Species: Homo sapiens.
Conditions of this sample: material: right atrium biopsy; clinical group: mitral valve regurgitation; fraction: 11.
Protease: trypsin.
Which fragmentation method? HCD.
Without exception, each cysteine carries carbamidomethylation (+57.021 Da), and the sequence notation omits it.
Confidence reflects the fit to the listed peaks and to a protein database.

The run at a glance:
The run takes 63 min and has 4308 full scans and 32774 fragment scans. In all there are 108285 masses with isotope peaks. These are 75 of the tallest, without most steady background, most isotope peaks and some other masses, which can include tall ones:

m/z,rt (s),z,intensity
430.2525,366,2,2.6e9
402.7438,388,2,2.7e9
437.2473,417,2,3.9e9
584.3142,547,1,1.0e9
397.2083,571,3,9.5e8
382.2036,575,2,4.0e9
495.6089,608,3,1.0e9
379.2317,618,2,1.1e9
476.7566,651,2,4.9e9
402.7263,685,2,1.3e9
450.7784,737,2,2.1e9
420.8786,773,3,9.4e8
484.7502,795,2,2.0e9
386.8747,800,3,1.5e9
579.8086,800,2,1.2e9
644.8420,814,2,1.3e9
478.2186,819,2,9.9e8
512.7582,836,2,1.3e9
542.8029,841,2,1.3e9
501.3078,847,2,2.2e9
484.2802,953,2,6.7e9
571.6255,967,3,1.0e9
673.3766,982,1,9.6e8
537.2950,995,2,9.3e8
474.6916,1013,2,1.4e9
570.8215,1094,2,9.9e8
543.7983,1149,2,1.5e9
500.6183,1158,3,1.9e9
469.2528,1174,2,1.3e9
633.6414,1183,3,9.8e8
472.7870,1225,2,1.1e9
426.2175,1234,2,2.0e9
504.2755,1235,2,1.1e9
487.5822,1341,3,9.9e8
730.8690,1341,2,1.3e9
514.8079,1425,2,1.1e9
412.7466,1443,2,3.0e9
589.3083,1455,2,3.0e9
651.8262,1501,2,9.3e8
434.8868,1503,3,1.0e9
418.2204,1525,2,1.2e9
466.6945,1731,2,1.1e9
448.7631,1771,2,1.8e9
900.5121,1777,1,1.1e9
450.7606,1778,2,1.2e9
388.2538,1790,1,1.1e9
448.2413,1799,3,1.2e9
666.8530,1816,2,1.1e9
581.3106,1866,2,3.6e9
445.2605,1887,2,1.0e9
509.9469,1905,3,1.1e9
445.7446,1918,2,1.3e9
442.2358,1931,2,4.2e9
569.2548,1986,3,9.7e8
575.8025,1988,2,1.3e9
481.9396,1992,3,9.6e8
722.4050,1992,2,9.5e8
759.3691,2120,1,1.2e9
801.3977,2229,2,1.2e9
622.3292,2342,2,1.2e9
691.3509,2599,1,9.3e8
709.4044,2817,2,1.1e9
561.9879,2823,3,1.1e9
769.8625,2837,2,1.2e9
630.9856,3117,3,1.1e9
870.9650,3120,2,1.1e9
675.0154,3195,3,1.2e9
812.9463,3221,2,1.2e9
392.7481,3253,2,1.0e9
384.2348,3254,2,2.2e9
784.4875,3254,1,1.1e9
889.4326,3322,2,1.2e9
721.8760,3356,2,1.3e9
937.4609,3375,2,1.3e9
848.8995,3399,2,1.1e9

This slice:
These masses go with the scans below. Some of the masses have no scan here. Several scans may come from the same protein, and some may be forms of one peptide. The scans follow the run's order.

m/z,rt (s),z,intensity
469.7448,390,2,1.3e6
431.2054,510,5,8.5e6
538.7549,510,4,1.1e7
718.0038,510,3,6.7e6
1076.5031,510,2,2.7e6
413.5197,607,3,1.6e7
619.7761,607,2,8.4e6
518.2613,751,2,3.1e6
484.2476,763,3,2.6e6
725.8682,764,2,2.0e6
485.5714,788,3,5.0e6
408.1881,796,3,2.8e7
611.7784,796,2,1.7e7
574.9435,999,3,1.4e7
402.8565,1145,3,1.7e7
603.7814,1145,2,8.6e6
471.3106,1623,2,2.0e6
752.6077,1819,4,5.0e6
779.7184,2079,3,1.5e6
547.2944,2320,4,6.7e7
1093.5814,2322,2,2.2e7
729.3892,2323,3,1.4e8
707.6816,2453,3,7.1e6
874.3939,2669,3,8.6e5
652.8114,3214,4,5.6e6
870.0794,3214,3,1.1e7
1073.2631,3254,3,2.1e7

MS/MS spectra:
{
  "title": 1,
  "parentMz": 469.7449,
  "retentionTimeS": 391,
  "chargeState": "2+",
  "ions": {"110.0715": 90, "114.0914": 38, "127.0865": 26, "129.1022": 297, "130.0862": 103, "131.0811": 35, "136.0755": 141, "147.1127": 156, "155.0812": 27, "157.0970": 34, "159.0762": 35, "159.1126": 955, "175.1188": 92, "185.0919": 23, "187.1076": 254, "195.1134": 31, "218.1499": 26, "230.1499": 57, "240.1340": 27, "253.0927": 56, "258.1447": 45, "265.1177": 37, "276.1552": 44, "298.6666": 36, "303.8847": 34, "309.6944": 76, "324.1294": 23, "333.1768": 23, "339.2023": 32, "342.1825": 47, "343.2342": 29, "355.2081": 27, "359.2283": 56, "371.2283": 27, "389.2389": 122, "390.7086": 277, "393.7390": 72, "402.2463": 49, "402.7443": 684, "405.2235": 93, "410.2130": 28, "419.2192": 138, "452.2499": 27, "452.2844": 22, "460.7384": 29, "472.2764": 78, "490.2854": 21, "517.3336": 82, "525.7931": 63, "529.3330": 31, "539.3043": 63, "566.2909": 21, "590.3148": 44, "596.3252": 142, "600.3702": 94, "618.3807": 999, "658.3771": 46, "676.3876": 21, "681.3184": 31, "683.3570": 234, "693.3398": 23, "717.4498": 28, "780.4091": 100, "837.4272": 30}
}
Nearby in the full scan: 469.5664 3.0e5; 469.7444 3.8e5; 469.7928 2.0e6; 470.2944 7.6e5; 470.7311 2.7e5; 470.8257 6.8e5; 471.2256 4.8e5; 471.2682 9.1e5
Call: TGPSGHNIR (prob. 0.99)
Protein: E3 ubiquitin-protein ligase MYCBP2 (MYCBP2, O75592)
What each peak is: 110.0715 imm H; 131.0811 a2; 159.0762 b2; 175.1188 y1; 298.6666 y5(2+); 333.1768 y6-H2O(2+); 342.1825 y6(2+); 390.7086 y7(2+); 402.2463 y3; 410.2130 y8-H2O(2+); 419.2192 y8(2+); 460.7384 prec-H2O(2+); 539.3043 y4; 596.3252 y5; 683.3570 y6; 780.4091 y7; 837.4272 y8

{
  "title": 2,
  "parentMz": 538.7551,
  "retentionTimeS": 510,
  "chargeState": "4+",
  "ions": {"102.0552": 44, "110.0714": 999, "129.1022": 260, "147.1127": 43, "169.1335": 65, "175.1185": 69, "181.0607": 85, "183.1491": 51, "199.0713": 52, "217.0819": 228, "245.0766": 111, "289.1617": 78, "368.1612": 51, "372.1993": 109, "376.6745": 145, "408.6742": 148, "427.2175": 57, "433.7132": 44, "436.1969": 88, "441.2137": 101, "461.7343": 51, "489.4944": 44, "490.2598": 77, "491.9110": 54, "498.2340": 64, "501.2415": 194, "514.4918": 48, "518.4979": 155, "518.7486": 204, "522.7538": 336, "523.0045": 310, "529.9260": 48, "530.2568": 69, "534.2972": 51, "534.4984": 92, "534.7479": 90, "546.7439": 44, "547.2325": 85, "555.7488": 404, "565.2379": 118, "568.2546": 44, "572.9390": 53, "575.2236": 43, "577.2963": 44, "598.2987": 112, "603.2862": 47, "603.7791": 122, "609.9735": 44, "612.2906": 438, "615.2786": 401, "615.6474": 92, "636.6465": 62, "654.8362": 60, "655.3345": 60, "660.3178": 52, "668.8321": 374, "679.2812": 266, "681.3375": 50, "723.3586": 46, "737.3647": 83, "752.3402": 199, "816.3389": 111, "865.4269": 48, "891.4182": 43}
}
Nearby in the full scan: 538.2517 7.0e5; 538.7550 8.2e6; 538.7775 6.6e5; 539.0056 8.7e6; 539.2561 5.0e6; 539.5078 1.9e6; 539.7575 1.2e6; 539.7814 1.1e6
Call: DENKRTHNDIIHNENM(ox)R (prob. 0.99)
Protein: Ezrin (EZR, P15311)
What each peak is: 102.0552 imm E; 110.0714 imm H; 175.1185 y1; 217.0819 a2; 245.0766 b2; 372.1993 y3-CH4SO; 376.6745 y6-CH4SO(2+); 408.6742 y6(2+); 436.1969 y3; 441.2137 b7(2+); 491.9110 b12(3+); 498.2340 b8(2+); 501.2415 y4-CH4SO; 522.7538 prec-CH4SO(4+); 523.0045 prec-CH4SO(4+) M+1; 529.9260 b13(3+); 530.2568 b13(3+) M+1; 534.4984 prec-NH3(4+); 534.7479 prec-NH3(4+) M+1; 546.7439 b9-H2O(2+); 547.2325 y4-H2O; 555.7488 b9(2+); 565.2379 y4; 572.9390 b14(3+); 603.2862 b10-H2O(2+); 603.7791 b10-NH3(2+); 612.2906 b10(2+); 636.6465 y15(3+); 660.3178 b11-NH3(2+); 668.8321 b11(2+); 679.2812 y5; 737.3647 b12(2+); 752.3402 y6-CH4SO; 816.3389 y6; 865.4269 y7-CH4SO

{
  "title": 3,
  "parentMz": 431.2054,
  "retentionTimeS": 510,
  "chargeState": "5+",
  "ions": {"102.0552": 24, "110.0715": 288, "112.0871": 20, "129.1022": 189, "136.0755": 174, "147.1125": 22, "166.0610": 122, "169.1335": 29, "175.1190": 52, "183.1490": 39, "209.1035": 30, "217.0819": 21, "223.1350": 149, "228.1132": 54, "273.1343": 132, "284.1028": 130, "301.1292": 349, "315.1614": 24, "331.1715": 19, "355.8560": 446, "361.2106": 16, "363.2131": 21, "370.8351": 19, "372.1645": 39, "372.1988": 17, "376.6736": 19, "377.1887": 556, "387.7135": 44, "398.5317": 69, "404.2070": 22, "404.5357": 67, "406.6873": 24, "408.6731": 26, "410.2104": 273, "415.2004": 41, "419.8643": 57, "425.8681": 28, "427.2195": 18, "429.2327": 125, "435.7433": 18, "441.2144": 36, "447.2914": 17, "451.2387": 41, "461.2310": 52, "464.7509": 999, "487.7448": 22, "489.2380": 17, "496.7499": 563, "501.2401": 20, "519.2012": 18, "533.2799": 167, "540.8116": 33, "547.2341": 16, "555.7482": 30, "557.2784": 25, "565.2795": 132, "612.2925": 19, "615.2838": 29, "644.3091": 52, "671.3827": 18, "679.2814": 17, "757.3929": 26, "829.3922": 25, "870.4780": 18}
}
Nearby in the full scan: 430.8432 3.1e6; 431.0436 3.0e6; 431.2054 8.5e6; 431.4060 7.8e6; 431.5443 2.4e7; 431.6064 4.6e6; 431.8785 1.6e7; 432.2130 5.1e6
The same neutral mass as scan 2, in a different charge state and at about the same time. Shared peaks include that scan's b7(2+), b9(2+), b10(2+), y1, y5 and y6(2+).
Call: DENKRTHNDIIHNENM(ox)R (prob. 0.90)
Protein: Ezrin (EZR, P15311)
What each peak is: 102.0552 imm E; 110.0715 imm H; 112.0871 imm R-NH3; 175.1190 y1; 217.0819 a2; 370.8351 b9(3+); 372.1988 y3-CH4SO; 376.6736 y6-CH4SO(2+); 408.6731 y6(2+); 441.2144 b7(2+); 501.2401 y4-CH4SO; 547.2341 y4-H2O; 555.7482 b9(2+); 612.2925 b10(2+); 615.2838 y5-CH4SO; 679.2814 y5

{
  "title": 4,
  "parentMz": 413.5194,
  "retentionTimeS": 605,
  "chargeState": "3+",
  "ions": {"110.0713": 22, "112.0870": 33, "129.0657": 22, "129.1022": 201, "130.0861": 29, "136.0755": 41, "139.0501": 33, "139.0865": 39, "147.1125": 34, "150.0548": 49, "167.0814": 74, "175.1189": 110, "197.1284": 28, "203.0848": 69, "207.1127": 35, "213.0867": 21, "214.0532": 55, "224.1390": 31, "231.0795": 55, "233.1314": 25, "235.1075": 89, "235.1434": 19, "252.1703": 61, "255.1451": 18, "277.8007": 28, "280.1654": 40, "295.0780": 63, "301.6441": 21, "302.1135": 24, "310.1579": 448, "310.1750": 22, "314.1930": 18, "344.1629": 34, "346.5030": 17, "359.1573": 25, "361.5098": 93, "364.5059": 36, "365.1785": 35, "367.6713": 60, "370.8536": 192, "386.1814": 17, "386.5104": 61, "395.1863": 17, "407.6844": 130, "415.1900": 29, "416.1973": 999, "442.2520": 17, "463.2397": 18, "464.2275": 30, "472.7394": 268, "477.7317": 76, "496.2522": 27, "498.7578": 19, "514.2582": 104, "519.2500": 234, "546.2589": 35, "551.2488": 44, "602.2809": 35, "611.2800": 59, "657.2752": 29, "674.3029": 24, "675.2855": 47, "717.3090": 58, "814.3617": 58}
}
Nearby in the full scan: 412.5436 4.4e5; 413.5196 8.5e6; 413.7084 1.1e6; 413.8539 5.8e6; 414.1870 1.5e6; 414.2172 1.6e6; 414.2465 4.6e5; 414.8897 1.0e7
Call: M(ox)M(ox)IPDCQRR (prob. 0.99)
Protein: Tubulin-specific chaperone A (TBCA, O75347)
What each peak is: 112.0870 imm R-NH3; 175.1189 y1; 213.0867 internal-PD; 231.0795 b2-CH4SO; 277.8007 y6(3+); 295.0780 b2; 301.6441 y4-NH3(2+); 310.1579 y4(2+); 314.1930 y2-NH3; 344.1629 b3-CH4SO; 359.1573 y5-NH3(2+); 364.5059 y8(3+); 367.6713 y5(2+); 407.6844 y6-NH3(2+); 416.1973 y6(2+); 442.2520 y3-NH3; 464.2275 y7-NH3(2+); 472.7394 y7(2+); 514.2582 y8-CH4SO(2+); 546.2589 y8(2+); 602.2809 y4-NH3; 657.2752 internal-PDCQR; 717.3090 y5-NH3; 814.3617 y6-NH3

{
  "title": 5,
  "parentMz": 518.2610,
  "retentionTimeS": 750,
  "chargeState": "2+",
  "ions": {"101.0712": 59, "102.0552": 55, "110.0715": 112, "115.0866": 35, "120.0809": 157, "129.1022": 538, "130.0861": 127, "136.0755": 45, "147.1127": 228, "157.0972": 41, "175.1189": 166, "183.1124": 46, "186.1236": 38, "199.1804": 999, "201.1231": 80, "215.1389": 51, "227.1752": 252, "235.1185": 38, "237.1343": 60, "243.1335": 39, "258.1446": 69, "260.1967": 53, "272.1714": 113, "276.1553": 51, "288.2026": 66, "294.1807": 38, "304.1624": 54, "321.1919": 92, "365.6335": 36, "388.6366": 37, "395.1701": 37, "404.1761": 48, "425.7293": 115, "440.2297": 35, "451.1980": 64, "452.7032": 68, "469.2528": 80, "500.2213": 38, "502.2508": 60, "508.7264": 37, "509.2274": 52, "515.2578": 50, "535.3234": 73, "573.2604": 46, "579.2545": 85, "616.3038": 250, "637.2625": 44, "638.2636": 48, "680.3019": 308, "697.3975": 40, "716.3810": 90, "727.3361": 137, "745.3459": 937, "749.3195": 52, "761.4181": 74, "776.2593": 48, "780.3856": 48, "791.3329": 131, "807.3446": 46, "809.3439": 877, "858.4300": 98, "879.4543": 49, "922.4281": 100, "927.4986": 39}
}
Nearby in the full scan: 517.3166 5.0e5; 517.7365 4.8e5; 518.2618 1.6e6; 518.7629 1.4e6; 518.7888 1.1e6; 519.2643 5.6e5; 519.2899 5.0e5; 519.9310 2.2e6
Call: LIETQM(ox)ER (prob. 0.99)
Protein: CCR4-NOT transcription complex subunit 3 (CNOT3, O75175)
What each peak is: 101.0712 imm Q; 102.0552 imm E; 175.1189 y1; 199.1804 a2; 227.1752 b2; 304.1624 y2; 451.1980 y3; 515.2578 y4-CH4SO; 579.2545 y4; 616.3038 y5-CH4SO; 680.3019 y5; 745.3459 y6-CH4SO; 791.3329 y6-H2O; 809.3439 y6; 858.4300 y7-CH4SO; 922.4281 y7

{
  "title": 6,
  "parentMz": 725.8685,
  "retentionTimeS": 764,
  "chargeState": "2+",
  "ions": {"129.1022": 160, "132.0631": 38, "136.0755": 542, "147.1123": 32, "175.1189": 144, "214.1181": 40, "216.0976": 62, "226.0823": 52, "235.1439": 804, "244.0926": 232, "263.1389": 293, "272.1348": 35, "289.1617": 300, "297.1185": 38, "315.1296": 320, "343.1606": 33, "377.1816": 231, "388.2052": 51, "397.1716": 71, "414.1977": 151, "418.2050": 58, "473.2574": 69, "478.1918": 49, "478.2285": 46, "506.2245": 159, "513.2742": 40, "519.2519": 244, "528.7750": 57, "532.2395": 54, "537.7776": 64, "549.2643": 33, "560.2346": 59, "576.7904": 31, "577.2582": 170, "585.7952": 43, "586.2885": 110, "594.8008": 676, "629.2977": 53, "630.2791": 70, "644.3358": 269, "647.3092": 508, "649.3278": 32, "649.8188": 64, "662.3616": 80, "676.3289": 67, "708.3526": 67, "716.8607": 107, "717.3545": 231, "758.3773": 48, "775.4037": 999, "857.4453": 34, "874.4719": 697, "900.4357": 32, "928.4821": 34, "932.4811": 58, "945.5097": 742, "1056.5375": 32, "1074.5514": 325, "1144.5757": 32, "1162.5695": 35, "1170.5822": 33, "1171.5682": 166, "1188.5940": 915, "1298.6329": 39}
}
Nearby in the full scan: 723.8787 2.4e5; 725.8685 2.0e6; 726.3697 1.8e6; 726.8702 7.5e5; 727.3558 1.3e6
Call: YVNEAVKQTENR (prob. 0.99)
Protein: Rho guanine nucleotide exchange factor 11 (ARHGEF11, O15085)
What each peak is: 136.0755 imm Y; 175.1189 y1; 214.1181 internal-VN; 216.0976 internal-NE-CO; 226.0823 internal-NE-H2O; 235.1439 a2; 244.0926 internal-NE; 263.1389 b2; 272.1348 y2-NH3; 289.1617 y2; 297.1185 internal-NEA-H2O; 315.1296 internal-NEA; 343.1606 internal-VNE; 377.1816 b3; 388.2052 y6(2+); 414.1977 internal-VNEA; 418.2050 y3; 473.2574 y8(2+); 478.2285 a4; 506.2245 b4; 519.2519 y4; 528.7750 y9-H2O(2+); 537.7776 y9(2+); 549.2643 a5; 560.2346 b5-NH3; 577.2582 b5; 585.7952 y10-H2O(2+); 586.2885 y10-NH3(2+); 594.8008 y10(2+); 629.2977 y5-H2O; 630.2791 y5-NH3; 644.3358 y11(2+); 647.3092 y5; 676.3289 b6; 716.8607 prec-H2O(2+); 717.3545 prec-NH3(2+); 758.3773 y6-NH3; 775.4037 y6; 857.4453 y7-NH3; 874.4719 y7; 928.4821 y8-NH3; 932.4811 b8; 945.5097 y8; 1056.5375 y9-H2O; 1074.5514 y9; 1162.5695 b10; 1170.5822 y10-H2O; 1171.5682 y10-NH3; 1188.5940 y10

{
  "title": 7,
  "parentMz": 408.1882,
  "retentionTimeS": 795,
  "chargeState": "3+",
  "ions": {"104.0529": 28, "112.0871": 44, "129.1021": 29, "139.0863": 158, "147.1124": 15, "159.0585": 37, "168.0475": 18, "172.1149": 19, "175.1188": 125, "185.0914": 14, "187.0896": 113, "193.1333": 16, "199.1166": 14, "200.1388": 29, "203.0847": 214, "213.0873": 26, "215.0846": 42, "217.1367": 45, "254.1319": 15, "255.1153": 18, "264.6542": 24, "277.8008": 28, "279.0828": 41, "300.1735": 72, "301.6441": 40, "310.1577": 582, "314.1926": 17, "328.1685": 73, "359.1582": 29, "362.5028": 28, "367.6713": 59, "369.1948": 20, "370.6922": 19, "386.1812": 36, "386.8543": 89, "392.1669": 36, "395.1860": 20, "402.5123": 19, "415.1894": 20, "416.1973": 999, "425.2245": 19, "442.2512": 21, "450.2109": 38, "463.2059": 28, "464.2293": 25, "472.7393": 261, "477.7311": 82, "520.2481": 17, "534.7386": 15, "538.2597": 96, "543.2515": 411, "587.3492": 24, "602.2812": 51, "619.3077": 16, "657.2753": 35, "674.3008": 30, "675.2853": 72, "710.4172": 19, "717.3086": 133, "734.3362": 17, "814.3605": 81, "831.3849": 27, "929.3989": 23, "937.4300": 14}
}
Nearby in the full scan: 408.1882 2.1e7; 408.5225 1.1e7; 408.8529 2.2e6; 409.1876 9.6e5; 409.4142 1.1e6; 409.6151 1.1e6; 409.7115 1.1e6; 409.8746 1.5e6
Relative to scan 4, this peptide measures about 15.99 Da lighter. Shared peaks include that scan's y1, y4(2+), y5(2+), y6(2+), y6(3+) and y7(2+). Moved by the same mass, divided by the ion's charge: that scan's b2 to 279.0828, y8(2+) to 538.2597.
Call: M(ox)MIPDCQRR (prob. 0.95)
Protein: Tubulin-specific chaperone A (TBCA, O75347)
What each peak is: 104.0529 imm M; 112.0871 imm R-NH3; 175.1188 y1; 185.0914 internal-PD-CO; 213.0873 internal-PD; 215.0846 b2-CH4SO; 277.8008 y6(3+); 279.0828 b2; 301.6441 y4-NH3(2+); 310.1577 y4(2+); 314.1926 y2-NH3; 328.1685 b3-CH4SO; 359.1582 y5-NH3(2+); 367.6713 y5(2+); 386.8543 prec-CH4SO(3+); 392.1669 b3; 402.5123 prec-NH3(3+); 416.1973 y6(2+); 425.2245 b4-CH4SO; 442.2512 y3-NH3; 464.2293 y7-NH3(2+); 472.7393 y7(2+); 538.2597 y8(2+); 602.2812 y4-NH3; 619.3077 y4; 657.2753 internal-PDCQR; 717.3086 y5-NH3; 734.3362 y5; 814.3605 y6-NH3; 831.3849 y6

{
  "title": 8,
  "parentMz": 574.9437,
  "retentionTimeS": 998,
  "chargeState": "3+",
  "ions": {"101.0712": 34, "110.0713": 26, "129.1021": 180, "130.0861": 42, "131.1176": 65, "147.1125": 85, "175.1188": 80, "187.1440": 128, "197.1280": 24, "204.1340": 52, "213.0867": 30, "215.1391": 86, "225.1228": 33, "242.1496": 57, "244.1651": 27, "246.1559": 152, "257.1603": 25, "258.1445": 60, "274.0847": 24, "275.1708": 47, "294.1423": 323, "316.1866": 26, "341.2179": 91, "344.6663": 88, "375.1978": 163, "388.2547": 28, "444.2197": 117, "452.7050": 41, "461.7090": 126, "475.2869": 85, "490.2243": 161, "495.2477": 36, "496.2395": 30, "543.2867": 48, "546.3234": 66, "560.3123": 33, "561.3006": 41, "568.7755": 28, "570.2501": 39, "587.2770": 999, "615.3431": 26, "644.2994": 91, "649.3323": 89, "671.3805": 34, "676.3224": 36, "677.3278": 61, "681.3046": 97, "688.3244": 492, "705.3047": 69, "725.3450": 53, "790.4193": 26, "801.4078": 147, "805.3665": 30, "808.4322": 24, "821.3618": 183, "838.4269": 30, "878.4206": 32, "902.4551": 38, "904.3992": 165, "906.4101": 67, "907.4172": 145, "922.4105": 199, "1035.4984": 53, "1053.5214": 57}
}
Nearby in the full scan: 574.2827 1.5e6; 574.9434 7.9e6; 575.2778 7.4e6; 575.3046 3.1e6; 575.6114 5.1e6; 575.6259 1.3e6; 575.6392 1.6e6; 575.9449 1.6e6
Call: no confident match

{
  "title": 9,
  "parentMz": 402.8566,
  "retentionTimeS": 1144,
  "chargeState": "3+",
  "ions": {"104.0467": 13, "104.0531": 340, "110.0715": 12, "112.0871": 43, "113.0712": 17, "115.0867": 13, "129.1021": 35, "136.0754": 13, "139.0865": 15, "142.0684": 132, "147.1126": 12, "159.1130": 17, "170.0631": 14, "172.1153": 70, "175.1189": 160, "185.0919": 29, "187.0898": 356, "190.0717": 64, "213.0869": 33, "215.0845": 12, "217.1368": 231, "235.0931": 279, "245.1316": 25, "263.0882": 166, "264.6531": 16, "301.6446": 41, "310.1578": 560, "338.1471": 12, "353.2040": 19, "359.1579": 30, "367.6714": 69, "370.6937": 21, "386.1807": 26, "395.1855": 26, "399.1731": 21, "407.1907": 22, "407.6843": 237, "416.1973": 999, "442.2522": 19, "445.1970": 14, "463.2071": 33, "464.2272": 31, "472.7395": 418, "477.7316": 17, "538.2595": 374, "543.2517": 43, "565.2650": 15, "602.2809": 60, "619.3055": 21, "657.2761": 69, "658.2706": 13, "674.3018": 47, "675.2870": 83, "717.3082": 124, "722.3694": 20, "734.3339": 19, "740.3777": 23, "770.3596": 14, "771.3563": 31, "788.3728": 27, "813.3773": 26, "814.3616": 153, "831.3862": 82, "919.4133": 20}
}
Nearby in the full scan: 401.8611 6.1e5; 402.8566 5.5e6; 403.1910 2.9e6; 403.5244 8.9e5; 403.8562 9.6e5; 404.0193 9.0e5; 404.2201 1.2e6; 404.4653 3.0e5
Relative to scan 7, this peptide measures about 15.99 Da lighter. Shared peaks include scan 7's y4, y4(2+), y5, y5(2+), y6, y6(2+), y7(2+) and y8(2+). Shifted by that mass: scan 7's b2 to 263.0882.
Call: MMIPDCQRR (prob. 0.99)
Protein: Tubulin-specific chaperone A (TBCA, O75347)
What each peak is: 104.0531 imm M; 112.0871 imm R-NH3; 175.1189 y1; 185.0919 internal-PD-CO; 213.0869 internal-PD; 217.1368 internal-MI-CO; 235.0931 a2; 245.1316 internal-MI; 263.0882 b2; 301.6446 y4-NH3(2+); 310.1578 y4(2+); 359.1579 y5-NH3(2+); 367.6714 y5(2+); 407.1907 y6-H2O(2+); 407.6843 y6-NH3(2+); 416.1973 y6(2+); 442.2522 y3-NH3; 445.1970 internal-CQR; 464.2272 y7-NH3(2+); 472.7395 y7(2+); 538.2595 y8(2+); 602.2809 y4-NH3; 619.3055 y4; 657.2761 internal-PDCQR; 717.3082 y5-NH3; 734.3339 y5; 813.3773 y6-H2O; 814.3616 y6-NH3; 831.3862 y6

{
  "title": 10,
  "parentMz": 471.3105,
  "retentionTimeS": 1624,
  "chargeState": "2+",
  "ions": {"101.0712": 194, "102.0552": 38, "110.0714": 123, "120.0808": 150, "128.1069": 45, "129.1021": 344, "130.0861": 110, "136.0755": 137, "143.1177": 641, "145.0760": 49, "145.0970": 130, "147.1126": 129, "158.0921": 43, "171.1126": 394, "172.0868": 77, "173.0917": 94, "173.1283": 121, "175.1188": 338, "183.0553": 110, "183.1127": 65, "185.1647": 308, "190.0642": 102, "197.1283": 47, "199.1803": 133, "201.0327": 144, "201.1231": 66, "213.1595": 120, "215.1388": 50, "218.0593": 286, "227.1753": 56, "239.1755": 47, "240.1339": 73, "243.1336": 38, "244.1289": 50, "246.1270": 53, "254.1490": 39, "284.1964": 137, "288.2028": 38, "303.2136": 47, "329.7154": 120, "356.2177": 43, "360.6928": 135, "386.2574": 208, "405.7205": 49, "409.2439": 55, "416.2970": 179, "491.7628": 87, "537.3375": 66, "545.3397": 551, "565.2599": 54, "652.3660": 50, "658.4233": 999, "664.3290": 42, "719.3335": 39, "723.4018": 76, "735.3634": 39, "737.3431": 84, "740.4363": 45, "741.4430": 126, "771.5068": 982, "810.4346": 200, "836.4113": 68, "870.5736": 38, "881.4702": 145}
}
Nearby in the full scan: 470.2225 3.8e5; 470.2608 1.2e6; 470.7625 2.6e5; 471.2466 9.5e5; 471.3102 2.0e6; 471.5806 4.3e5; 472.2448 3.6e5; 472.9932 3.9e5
Call: AVILELKR (prob. 0.99)
Protein: Thimet oligopeptidase (THOP1, P52888)
What each peak is: 102.0552 imm E; 143.1177 a2; 158.0921 y1-NH3; 171.1126 b2; 175.1188 y1; 185.1647 internal-VI-CO; 199.1803 internal-IL-CO; 213.1595 internal-VI; 215.1388 internal-LE-CO; 227.1753 internal-IL; 243.1336 internal-LE; 284.1964 b3; 303.2136 y2; 329.7154 y5(2+); 356.2177 internal-ILE; 386.2574 y6(2+); 416.2970 y3; 545.3397 y4; 658.4233 y5; 771.5068 y6; 870.5736 y7

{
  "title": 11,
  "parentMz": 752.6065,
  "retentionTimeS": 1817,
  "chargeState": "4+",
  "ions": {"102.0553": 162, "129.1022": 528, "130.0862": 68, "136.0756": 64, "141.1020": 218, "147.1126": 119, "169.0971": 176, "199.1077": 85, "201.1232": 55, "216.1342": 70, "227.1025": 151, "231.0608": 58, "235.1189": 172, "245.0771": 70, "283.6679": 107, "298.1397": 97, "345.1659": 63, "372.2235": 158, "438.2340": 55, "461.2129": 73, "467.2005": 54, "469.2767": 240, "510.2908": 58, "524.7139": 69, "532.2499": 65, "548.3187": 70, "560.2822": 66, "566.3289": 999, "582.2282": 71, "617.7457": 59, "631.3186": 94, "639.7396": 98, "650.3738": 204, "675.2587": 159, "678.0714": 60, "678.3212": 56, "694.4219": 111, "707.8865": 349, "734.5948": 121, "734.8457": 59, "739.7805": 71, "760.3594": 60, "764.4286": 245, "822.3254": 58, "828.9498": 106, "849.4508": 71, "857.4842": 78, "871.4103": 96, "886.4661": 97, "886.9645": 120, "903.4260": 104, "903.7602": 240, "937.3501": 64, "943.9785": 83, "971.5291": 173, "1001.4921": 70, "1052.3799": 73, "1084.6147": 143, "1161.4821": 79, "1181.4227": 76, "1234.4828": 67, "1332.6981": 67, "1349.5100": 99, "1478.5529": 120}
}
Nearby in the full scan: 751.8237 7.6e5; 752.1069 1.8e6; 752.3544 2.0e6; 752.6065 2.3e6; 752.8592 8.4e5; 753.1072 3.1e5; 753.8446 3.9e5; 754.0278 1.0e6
Call: no confident match

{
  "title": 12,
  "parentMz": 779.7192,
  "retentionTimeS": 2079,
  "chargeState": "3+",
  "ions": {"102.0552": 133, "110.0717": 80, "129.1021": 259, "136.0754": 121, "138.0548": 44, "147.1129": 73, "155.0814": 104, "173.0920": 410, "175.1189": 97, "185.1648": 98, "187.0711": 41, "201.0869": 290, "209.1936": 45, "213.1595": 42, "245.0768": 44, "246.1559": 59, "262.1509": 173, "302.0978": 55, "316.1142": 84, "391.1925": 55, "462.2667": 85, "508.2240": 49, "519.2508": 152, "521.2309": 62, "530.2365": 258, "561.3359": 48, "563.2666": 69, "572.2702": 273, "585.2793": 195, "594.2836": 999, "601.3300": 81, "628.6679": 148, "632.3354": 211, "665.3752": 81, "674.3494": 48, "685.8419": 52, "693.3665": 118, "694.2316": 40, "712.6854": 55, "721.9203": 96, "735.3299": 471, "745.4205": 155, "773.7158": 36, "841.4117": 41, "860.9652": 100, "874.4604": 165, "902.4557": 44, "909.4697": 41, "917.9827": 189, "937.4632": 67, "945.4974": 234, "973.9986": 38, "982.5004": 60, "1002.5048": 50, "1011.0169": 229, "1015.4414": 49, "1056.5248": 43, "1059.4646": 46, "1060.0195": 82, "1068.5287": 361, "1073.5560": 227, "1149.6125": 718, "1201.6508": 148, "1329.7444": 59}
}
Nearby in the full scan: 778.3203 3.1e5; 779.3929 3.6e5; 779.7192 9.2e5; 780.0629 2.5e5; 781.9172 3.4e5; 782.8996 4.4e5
Call: AEDGENYDIKKQAEILQESR picked at isotope +1 (prob. 0.99)
Protein: Tubulin-specific chaperone A (TBCA, O75347)
What each peak is: 102.0552 imm E; 136.0754 imm Y; 173.0920 a2; 175.1189 y1; 187.0711 internal-GE; 201.0869 b2; 245.0768 internal-ED; 262.1509 y2; 302.0978 internal-EDG; 316.1142 b3; 391.1925 y3; 519.2508 y4; 601.3300 y10(2+); 632.3354 y5; 665.3752 y11(2+); 674.3494 y17(3+); 712.6854 y18(3+); 721.9203 y12(2+); 745.4205 y6; 860.9652 y14(2+); 874.4604 y7; 909.4697 y15-NH3(2+); 917.9827 y15(2+); 945.4974 y8; 973.9986 y16-NH3(2+); 982.5004 y16(2+); 1002.5048 y17-NH3(2+); 1011.0169 y17(2+); 1056.5248 y9-NH3; 1060.0195 y18-NH3(2+); 1068.5287 y18(2+); 1073.5560 y9; 1201.6508 y10; 1329.7444 y11

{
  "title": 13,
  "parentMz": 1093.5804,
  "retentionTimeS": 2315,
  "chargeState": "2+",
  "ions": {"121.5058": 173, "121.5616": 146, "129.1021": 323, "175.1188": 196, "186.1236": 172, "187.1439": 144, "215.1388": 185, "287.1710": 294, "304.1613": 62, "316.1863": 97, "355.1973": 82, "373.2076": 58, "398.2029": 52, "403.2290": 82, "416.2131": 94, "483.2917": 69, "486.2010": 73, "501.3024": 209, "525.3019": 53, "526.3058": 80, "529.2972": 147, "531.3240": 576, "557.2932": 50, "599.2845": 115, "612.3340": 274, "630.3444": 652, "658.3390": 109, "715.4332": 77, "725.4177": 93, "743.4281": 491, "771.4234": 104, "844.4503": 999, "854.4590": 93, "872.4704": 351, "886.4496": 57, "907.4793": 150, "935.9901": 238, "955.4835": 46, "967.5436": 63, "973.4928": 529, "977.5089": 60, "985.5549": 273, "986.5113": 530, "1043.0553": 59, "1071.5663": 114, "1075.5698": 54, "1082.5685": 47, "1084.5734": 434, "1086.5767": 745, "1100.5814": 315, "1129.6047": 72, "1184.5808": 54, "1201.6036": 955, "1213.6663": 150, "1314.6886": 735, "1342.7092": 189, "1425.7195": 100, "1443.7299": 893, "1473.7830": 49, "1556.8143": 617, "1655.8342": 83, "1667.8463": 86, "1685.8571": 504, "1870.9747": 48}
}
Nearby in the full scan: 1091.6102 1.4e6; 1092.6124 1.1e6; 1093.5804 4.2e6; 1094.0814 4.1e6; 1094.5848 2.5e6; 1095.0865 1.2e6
Call: TLTGKEIEIDIEPTDKVER (prob. 0.99)
Protein: Ubiquitin-like protein NEDD8 (NEDD8, Q15843)
What each peak is: 175.1188 y1; 186.1236 internal-GK; 187.1439 a2; 215.1388 b2; 287.1710 internal-TGK; 304.1613 y2; 316.1863 b3; 355.1973 b4-H2O; 373.2076 b4; 403.2290 y3; 416.2131 internal-TGKE; 483.2917 b5-H2O; 501.3024 b5; 531.3240 y4; 612.3340 b6-H2O; 630.3444 b6; 715.4332 a7; 725.4177 b7-H2O; 743.4281 b7; 844.4503 y7; 854.4590 b8-H2O; 872.4704 b8; 907.4793 y15(2+); 935.9901 y16(2+); 955.4835 y8-H2O; 967.5436 b9-H2O; 973.4928 y8; 977.5089 y17-H2O(2+); 985.5549 b9; 986.5113 y17(2+); 1043.0553 y18(2+); 1082.5685 b10-H2O; 1084.5734 prec-H2O(2+); 1086.5767 y9; 1100.5814 b10; 1184.5808 y10-NH3; 1201.6036 y10; 1213.6663 b11; 1314.6886 y11; 1342.7092 b12; 1425.7195 y12-H2O; 1443.7299 y12; 1556.8143 y13; 1655.8342 b15; 1667.8463 y14-H2O; 1685.8571 y14; 1870.9747 y16

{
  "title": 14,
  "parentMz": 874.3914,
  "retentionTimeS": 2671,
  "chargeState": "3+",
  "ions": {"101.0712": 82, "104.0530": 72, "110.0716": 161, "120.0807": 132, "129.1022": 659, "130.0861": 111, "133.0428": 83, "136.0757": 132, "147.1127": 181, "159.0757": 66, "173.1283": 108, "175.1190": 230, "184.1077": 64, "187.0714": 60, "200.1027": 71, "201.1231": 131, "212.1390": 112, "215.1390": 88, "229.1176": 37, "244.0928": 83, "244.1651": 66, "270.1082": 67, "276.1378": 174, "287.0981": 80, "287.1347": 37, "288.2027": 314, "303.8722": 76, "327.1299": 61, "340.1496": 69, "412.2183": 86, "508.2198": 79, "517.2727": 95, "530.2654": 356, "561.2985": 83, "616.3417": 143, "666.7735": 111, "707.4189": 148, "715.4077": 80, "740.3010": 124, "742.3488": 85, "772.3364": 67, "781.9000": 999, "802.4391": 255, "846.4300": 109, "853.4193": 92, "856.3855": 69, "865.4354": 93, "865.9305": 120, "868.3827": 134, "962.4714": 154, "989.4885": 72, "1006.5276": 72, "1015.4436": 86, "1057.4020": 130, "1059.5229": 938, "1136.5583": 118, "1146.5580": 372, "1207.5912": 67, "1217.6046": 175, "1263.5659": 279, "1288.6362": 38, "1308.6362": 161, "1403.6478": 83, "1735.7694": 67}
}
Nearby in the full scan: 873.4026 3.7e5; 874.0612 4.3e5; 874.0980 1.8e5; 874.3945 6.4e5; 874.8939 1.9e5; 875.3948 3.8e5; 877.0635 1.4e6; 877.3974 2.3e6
Call: M(ox)KPPAACAGDMADAASPCSVVNDLR picked at isotope +1 (prob. 0.98)
Protein: Thimet oligopeptidase (THOP1, P52888)
What each peak is: 104.0530 imm M; 133.0428 imm C(cam); 159.0757 internal-AS; 175.1190 y1; 187.0714 internal-AD; 201.1231 internal-DL-CO; 212.1390 b2-CH4SO; 229.1176 internal-DL; 244.0928 internal-AGD; 276.1378 b2; 288.2027 y2; 508.2198 b10(2+); 517.2727 y4; 530.2654 y9(2+); 616.3417 y5; 666.7735 b13(2+); 715.4077 y6; 802.4391 y7; 868.3827 prec-NH3(3+); 962.4714 y8; 1059.5229 y9; 1146.5580 y10; 1217.6046 y11; 1288.6362 y12; 1403.6478 y13

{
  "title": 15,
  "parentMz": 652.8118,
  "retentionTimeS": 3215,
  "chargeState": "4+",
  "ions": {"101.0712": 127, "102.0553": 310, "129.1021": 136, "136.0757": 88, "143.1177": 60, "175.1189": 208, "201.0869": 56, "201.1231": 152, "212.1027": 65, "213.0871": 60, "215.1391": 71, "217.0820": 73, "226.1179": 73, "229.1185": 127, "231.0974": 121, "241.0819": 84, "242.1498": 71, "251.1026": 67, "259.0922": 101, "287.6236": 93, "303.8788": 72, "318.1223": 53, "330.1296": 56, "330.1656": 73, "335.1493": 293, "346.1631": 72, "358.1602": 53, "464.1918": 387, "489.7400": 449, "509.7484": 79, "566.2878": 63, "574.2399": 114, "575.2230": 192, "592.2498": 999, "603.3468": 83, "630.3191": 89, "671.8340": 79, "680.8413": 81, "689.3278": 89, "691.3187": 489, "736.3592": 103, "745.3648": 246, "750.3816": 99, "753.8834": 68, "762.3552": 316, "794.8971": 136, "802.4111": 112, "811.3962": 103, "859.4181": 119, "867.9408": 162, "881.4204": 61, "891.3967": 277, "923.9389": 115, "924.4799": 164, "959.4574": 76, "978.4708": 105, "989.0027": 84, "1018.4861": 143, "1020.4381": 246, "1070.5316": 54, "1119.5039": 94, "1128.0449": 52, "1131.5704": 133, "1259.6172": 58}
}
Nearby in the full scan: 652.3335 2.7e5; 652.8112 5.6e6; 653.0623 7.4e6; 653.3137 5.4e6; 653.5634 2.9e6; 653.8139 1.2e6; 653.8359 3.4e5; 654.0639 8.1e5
Call: KKMDADLSQ(deam)LQTEVEEAVQECR (prob. 0.95)
Protein: Myosin-7 (MYH7, P12883)
What each peak is: 101.0712 imm Q; 102.0553 imm E; 129.1021 b2(2+); 175.1189 y1; 201.0869 internal-EA; 201.1231 internal-LS; 213.0871 internal-TE-H2O; 217.0820 internal-SQ(deam); 229.1185 internal-DL; 231.0974 internal-TE; 241.0819 internal-EE-H2O; 242.1498 internal-LQ; 259.0922 internal-EE; 287.6236 y4-H2O(2+); 318.1223 y2-NH3; 330.1296 internal-EEA; 330.1656 internal-LSQ(deam); 335.1493 y2; 346.1631 y5(2+); 358.1602 internal-EVE; 464.1918 y3; 509.7484 b9(2+); 566.2878 b10(2+); 574.2399 y4-H2O; 575.2230 y4-NH3; 592.2498 y4; 630.3191 b11(2+); 671.8340 b12-H2O(2+); 680.8413 b12(2+); 689.3278 b6; 691.3187 y5; 736.3592 b13-H2O(2+); 745.3648 b13(2+); 762.3552 y6; 794.8971 b14(2+); 802.4111 b7; 859.4181 b15(2+); 891.3967 y7; 923.9389 b16(2+); 959.4574 b17(2+); 1018.4861 b9; 1020.4381 y8; 1119.5039 y9; 1131.5704 b10; 1259.6172 b11

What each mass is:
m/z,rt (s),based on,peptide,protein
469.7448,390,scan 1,TGPSGHNIR,MYCBP2
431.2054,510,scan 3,DENKRTHNDIIHNENM(ox)R,EZR
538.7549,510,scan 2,DENKRTHNDIIHNENM(ox)R,EZR
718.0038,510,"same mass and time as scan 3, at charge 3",DENKRTHNDIIHNENM(ox)R,EZR
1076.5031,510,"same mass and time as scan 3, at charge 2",DENKRTHNDIIHNENM(ox)R,EZR
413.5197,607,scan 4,M(ox)M(ox)IPDCQRR,TBCA
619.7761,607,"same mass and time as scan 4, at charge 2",M(ox)M(ox)IPDCQRR,TBCA
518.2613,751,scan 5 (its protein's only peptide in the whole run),LIETQM(ox)ER,CNOT3 (rests on one peptide)
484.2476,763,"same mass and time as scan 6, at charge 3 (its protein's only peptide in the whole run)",YVNEAVKQTENR,ARHGEF11 (rests on one peptide)
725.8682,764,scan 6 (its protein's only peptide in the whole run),YVNEAVKQTENR,ARHGEF11 (rests on one peptide)
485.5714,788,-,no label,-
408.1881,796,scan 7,M(ox)MIPDCQRR,TBCA
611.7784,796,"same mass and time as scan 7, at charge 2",M(ox)MIPDCQRR,TBCA
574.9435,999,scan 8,no label,-
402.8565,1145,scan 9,MMIPDCQRR,TBCA
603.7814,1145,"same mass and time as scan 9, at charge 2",MMIPDCQRR,TBCA
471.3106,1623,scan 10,AVILELKR,THOP1
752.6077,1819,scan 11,no label,-
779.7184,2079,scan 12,AEDGENYDIKKQAEILQESR picked at isotope +1,TBCA
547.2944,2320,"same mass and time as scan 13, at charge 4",TLTGKEIEIDIEPTDKVER,NEDD8
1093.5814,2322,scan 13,TLTGKEIEIDIEPTDKVER,NEDD8
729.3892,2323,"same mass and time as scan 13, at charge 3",TLTGKEIEIDIEPTDKVER,NEDD8
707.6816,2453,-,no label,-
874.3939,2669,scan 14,M(ox)KPPAACAGDMADAASPCSVVNDLR picked at isotope +1,THOP1
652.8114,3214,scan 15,KKMDADLSQ(deam)LQTEVEEAVQECR,MYH7
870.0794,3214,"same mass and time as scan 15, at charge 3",KKMDADLSQ(deam)LQTEVEEAVQECR,MYH7
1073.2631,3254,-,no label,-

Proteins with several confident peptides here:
- Scans 4, 7, 9 and 12: 2 peptides of Tubulin-specific chaperone A (TBCA, O75347). These scans cover residues 42-70 of its 108 residues.
- Scans 10 and 14: 2 peptides of Thimet oligopeptidase (THOP1, P52888). These scans cover residues 1-25 and 311-318 of its 689 residues.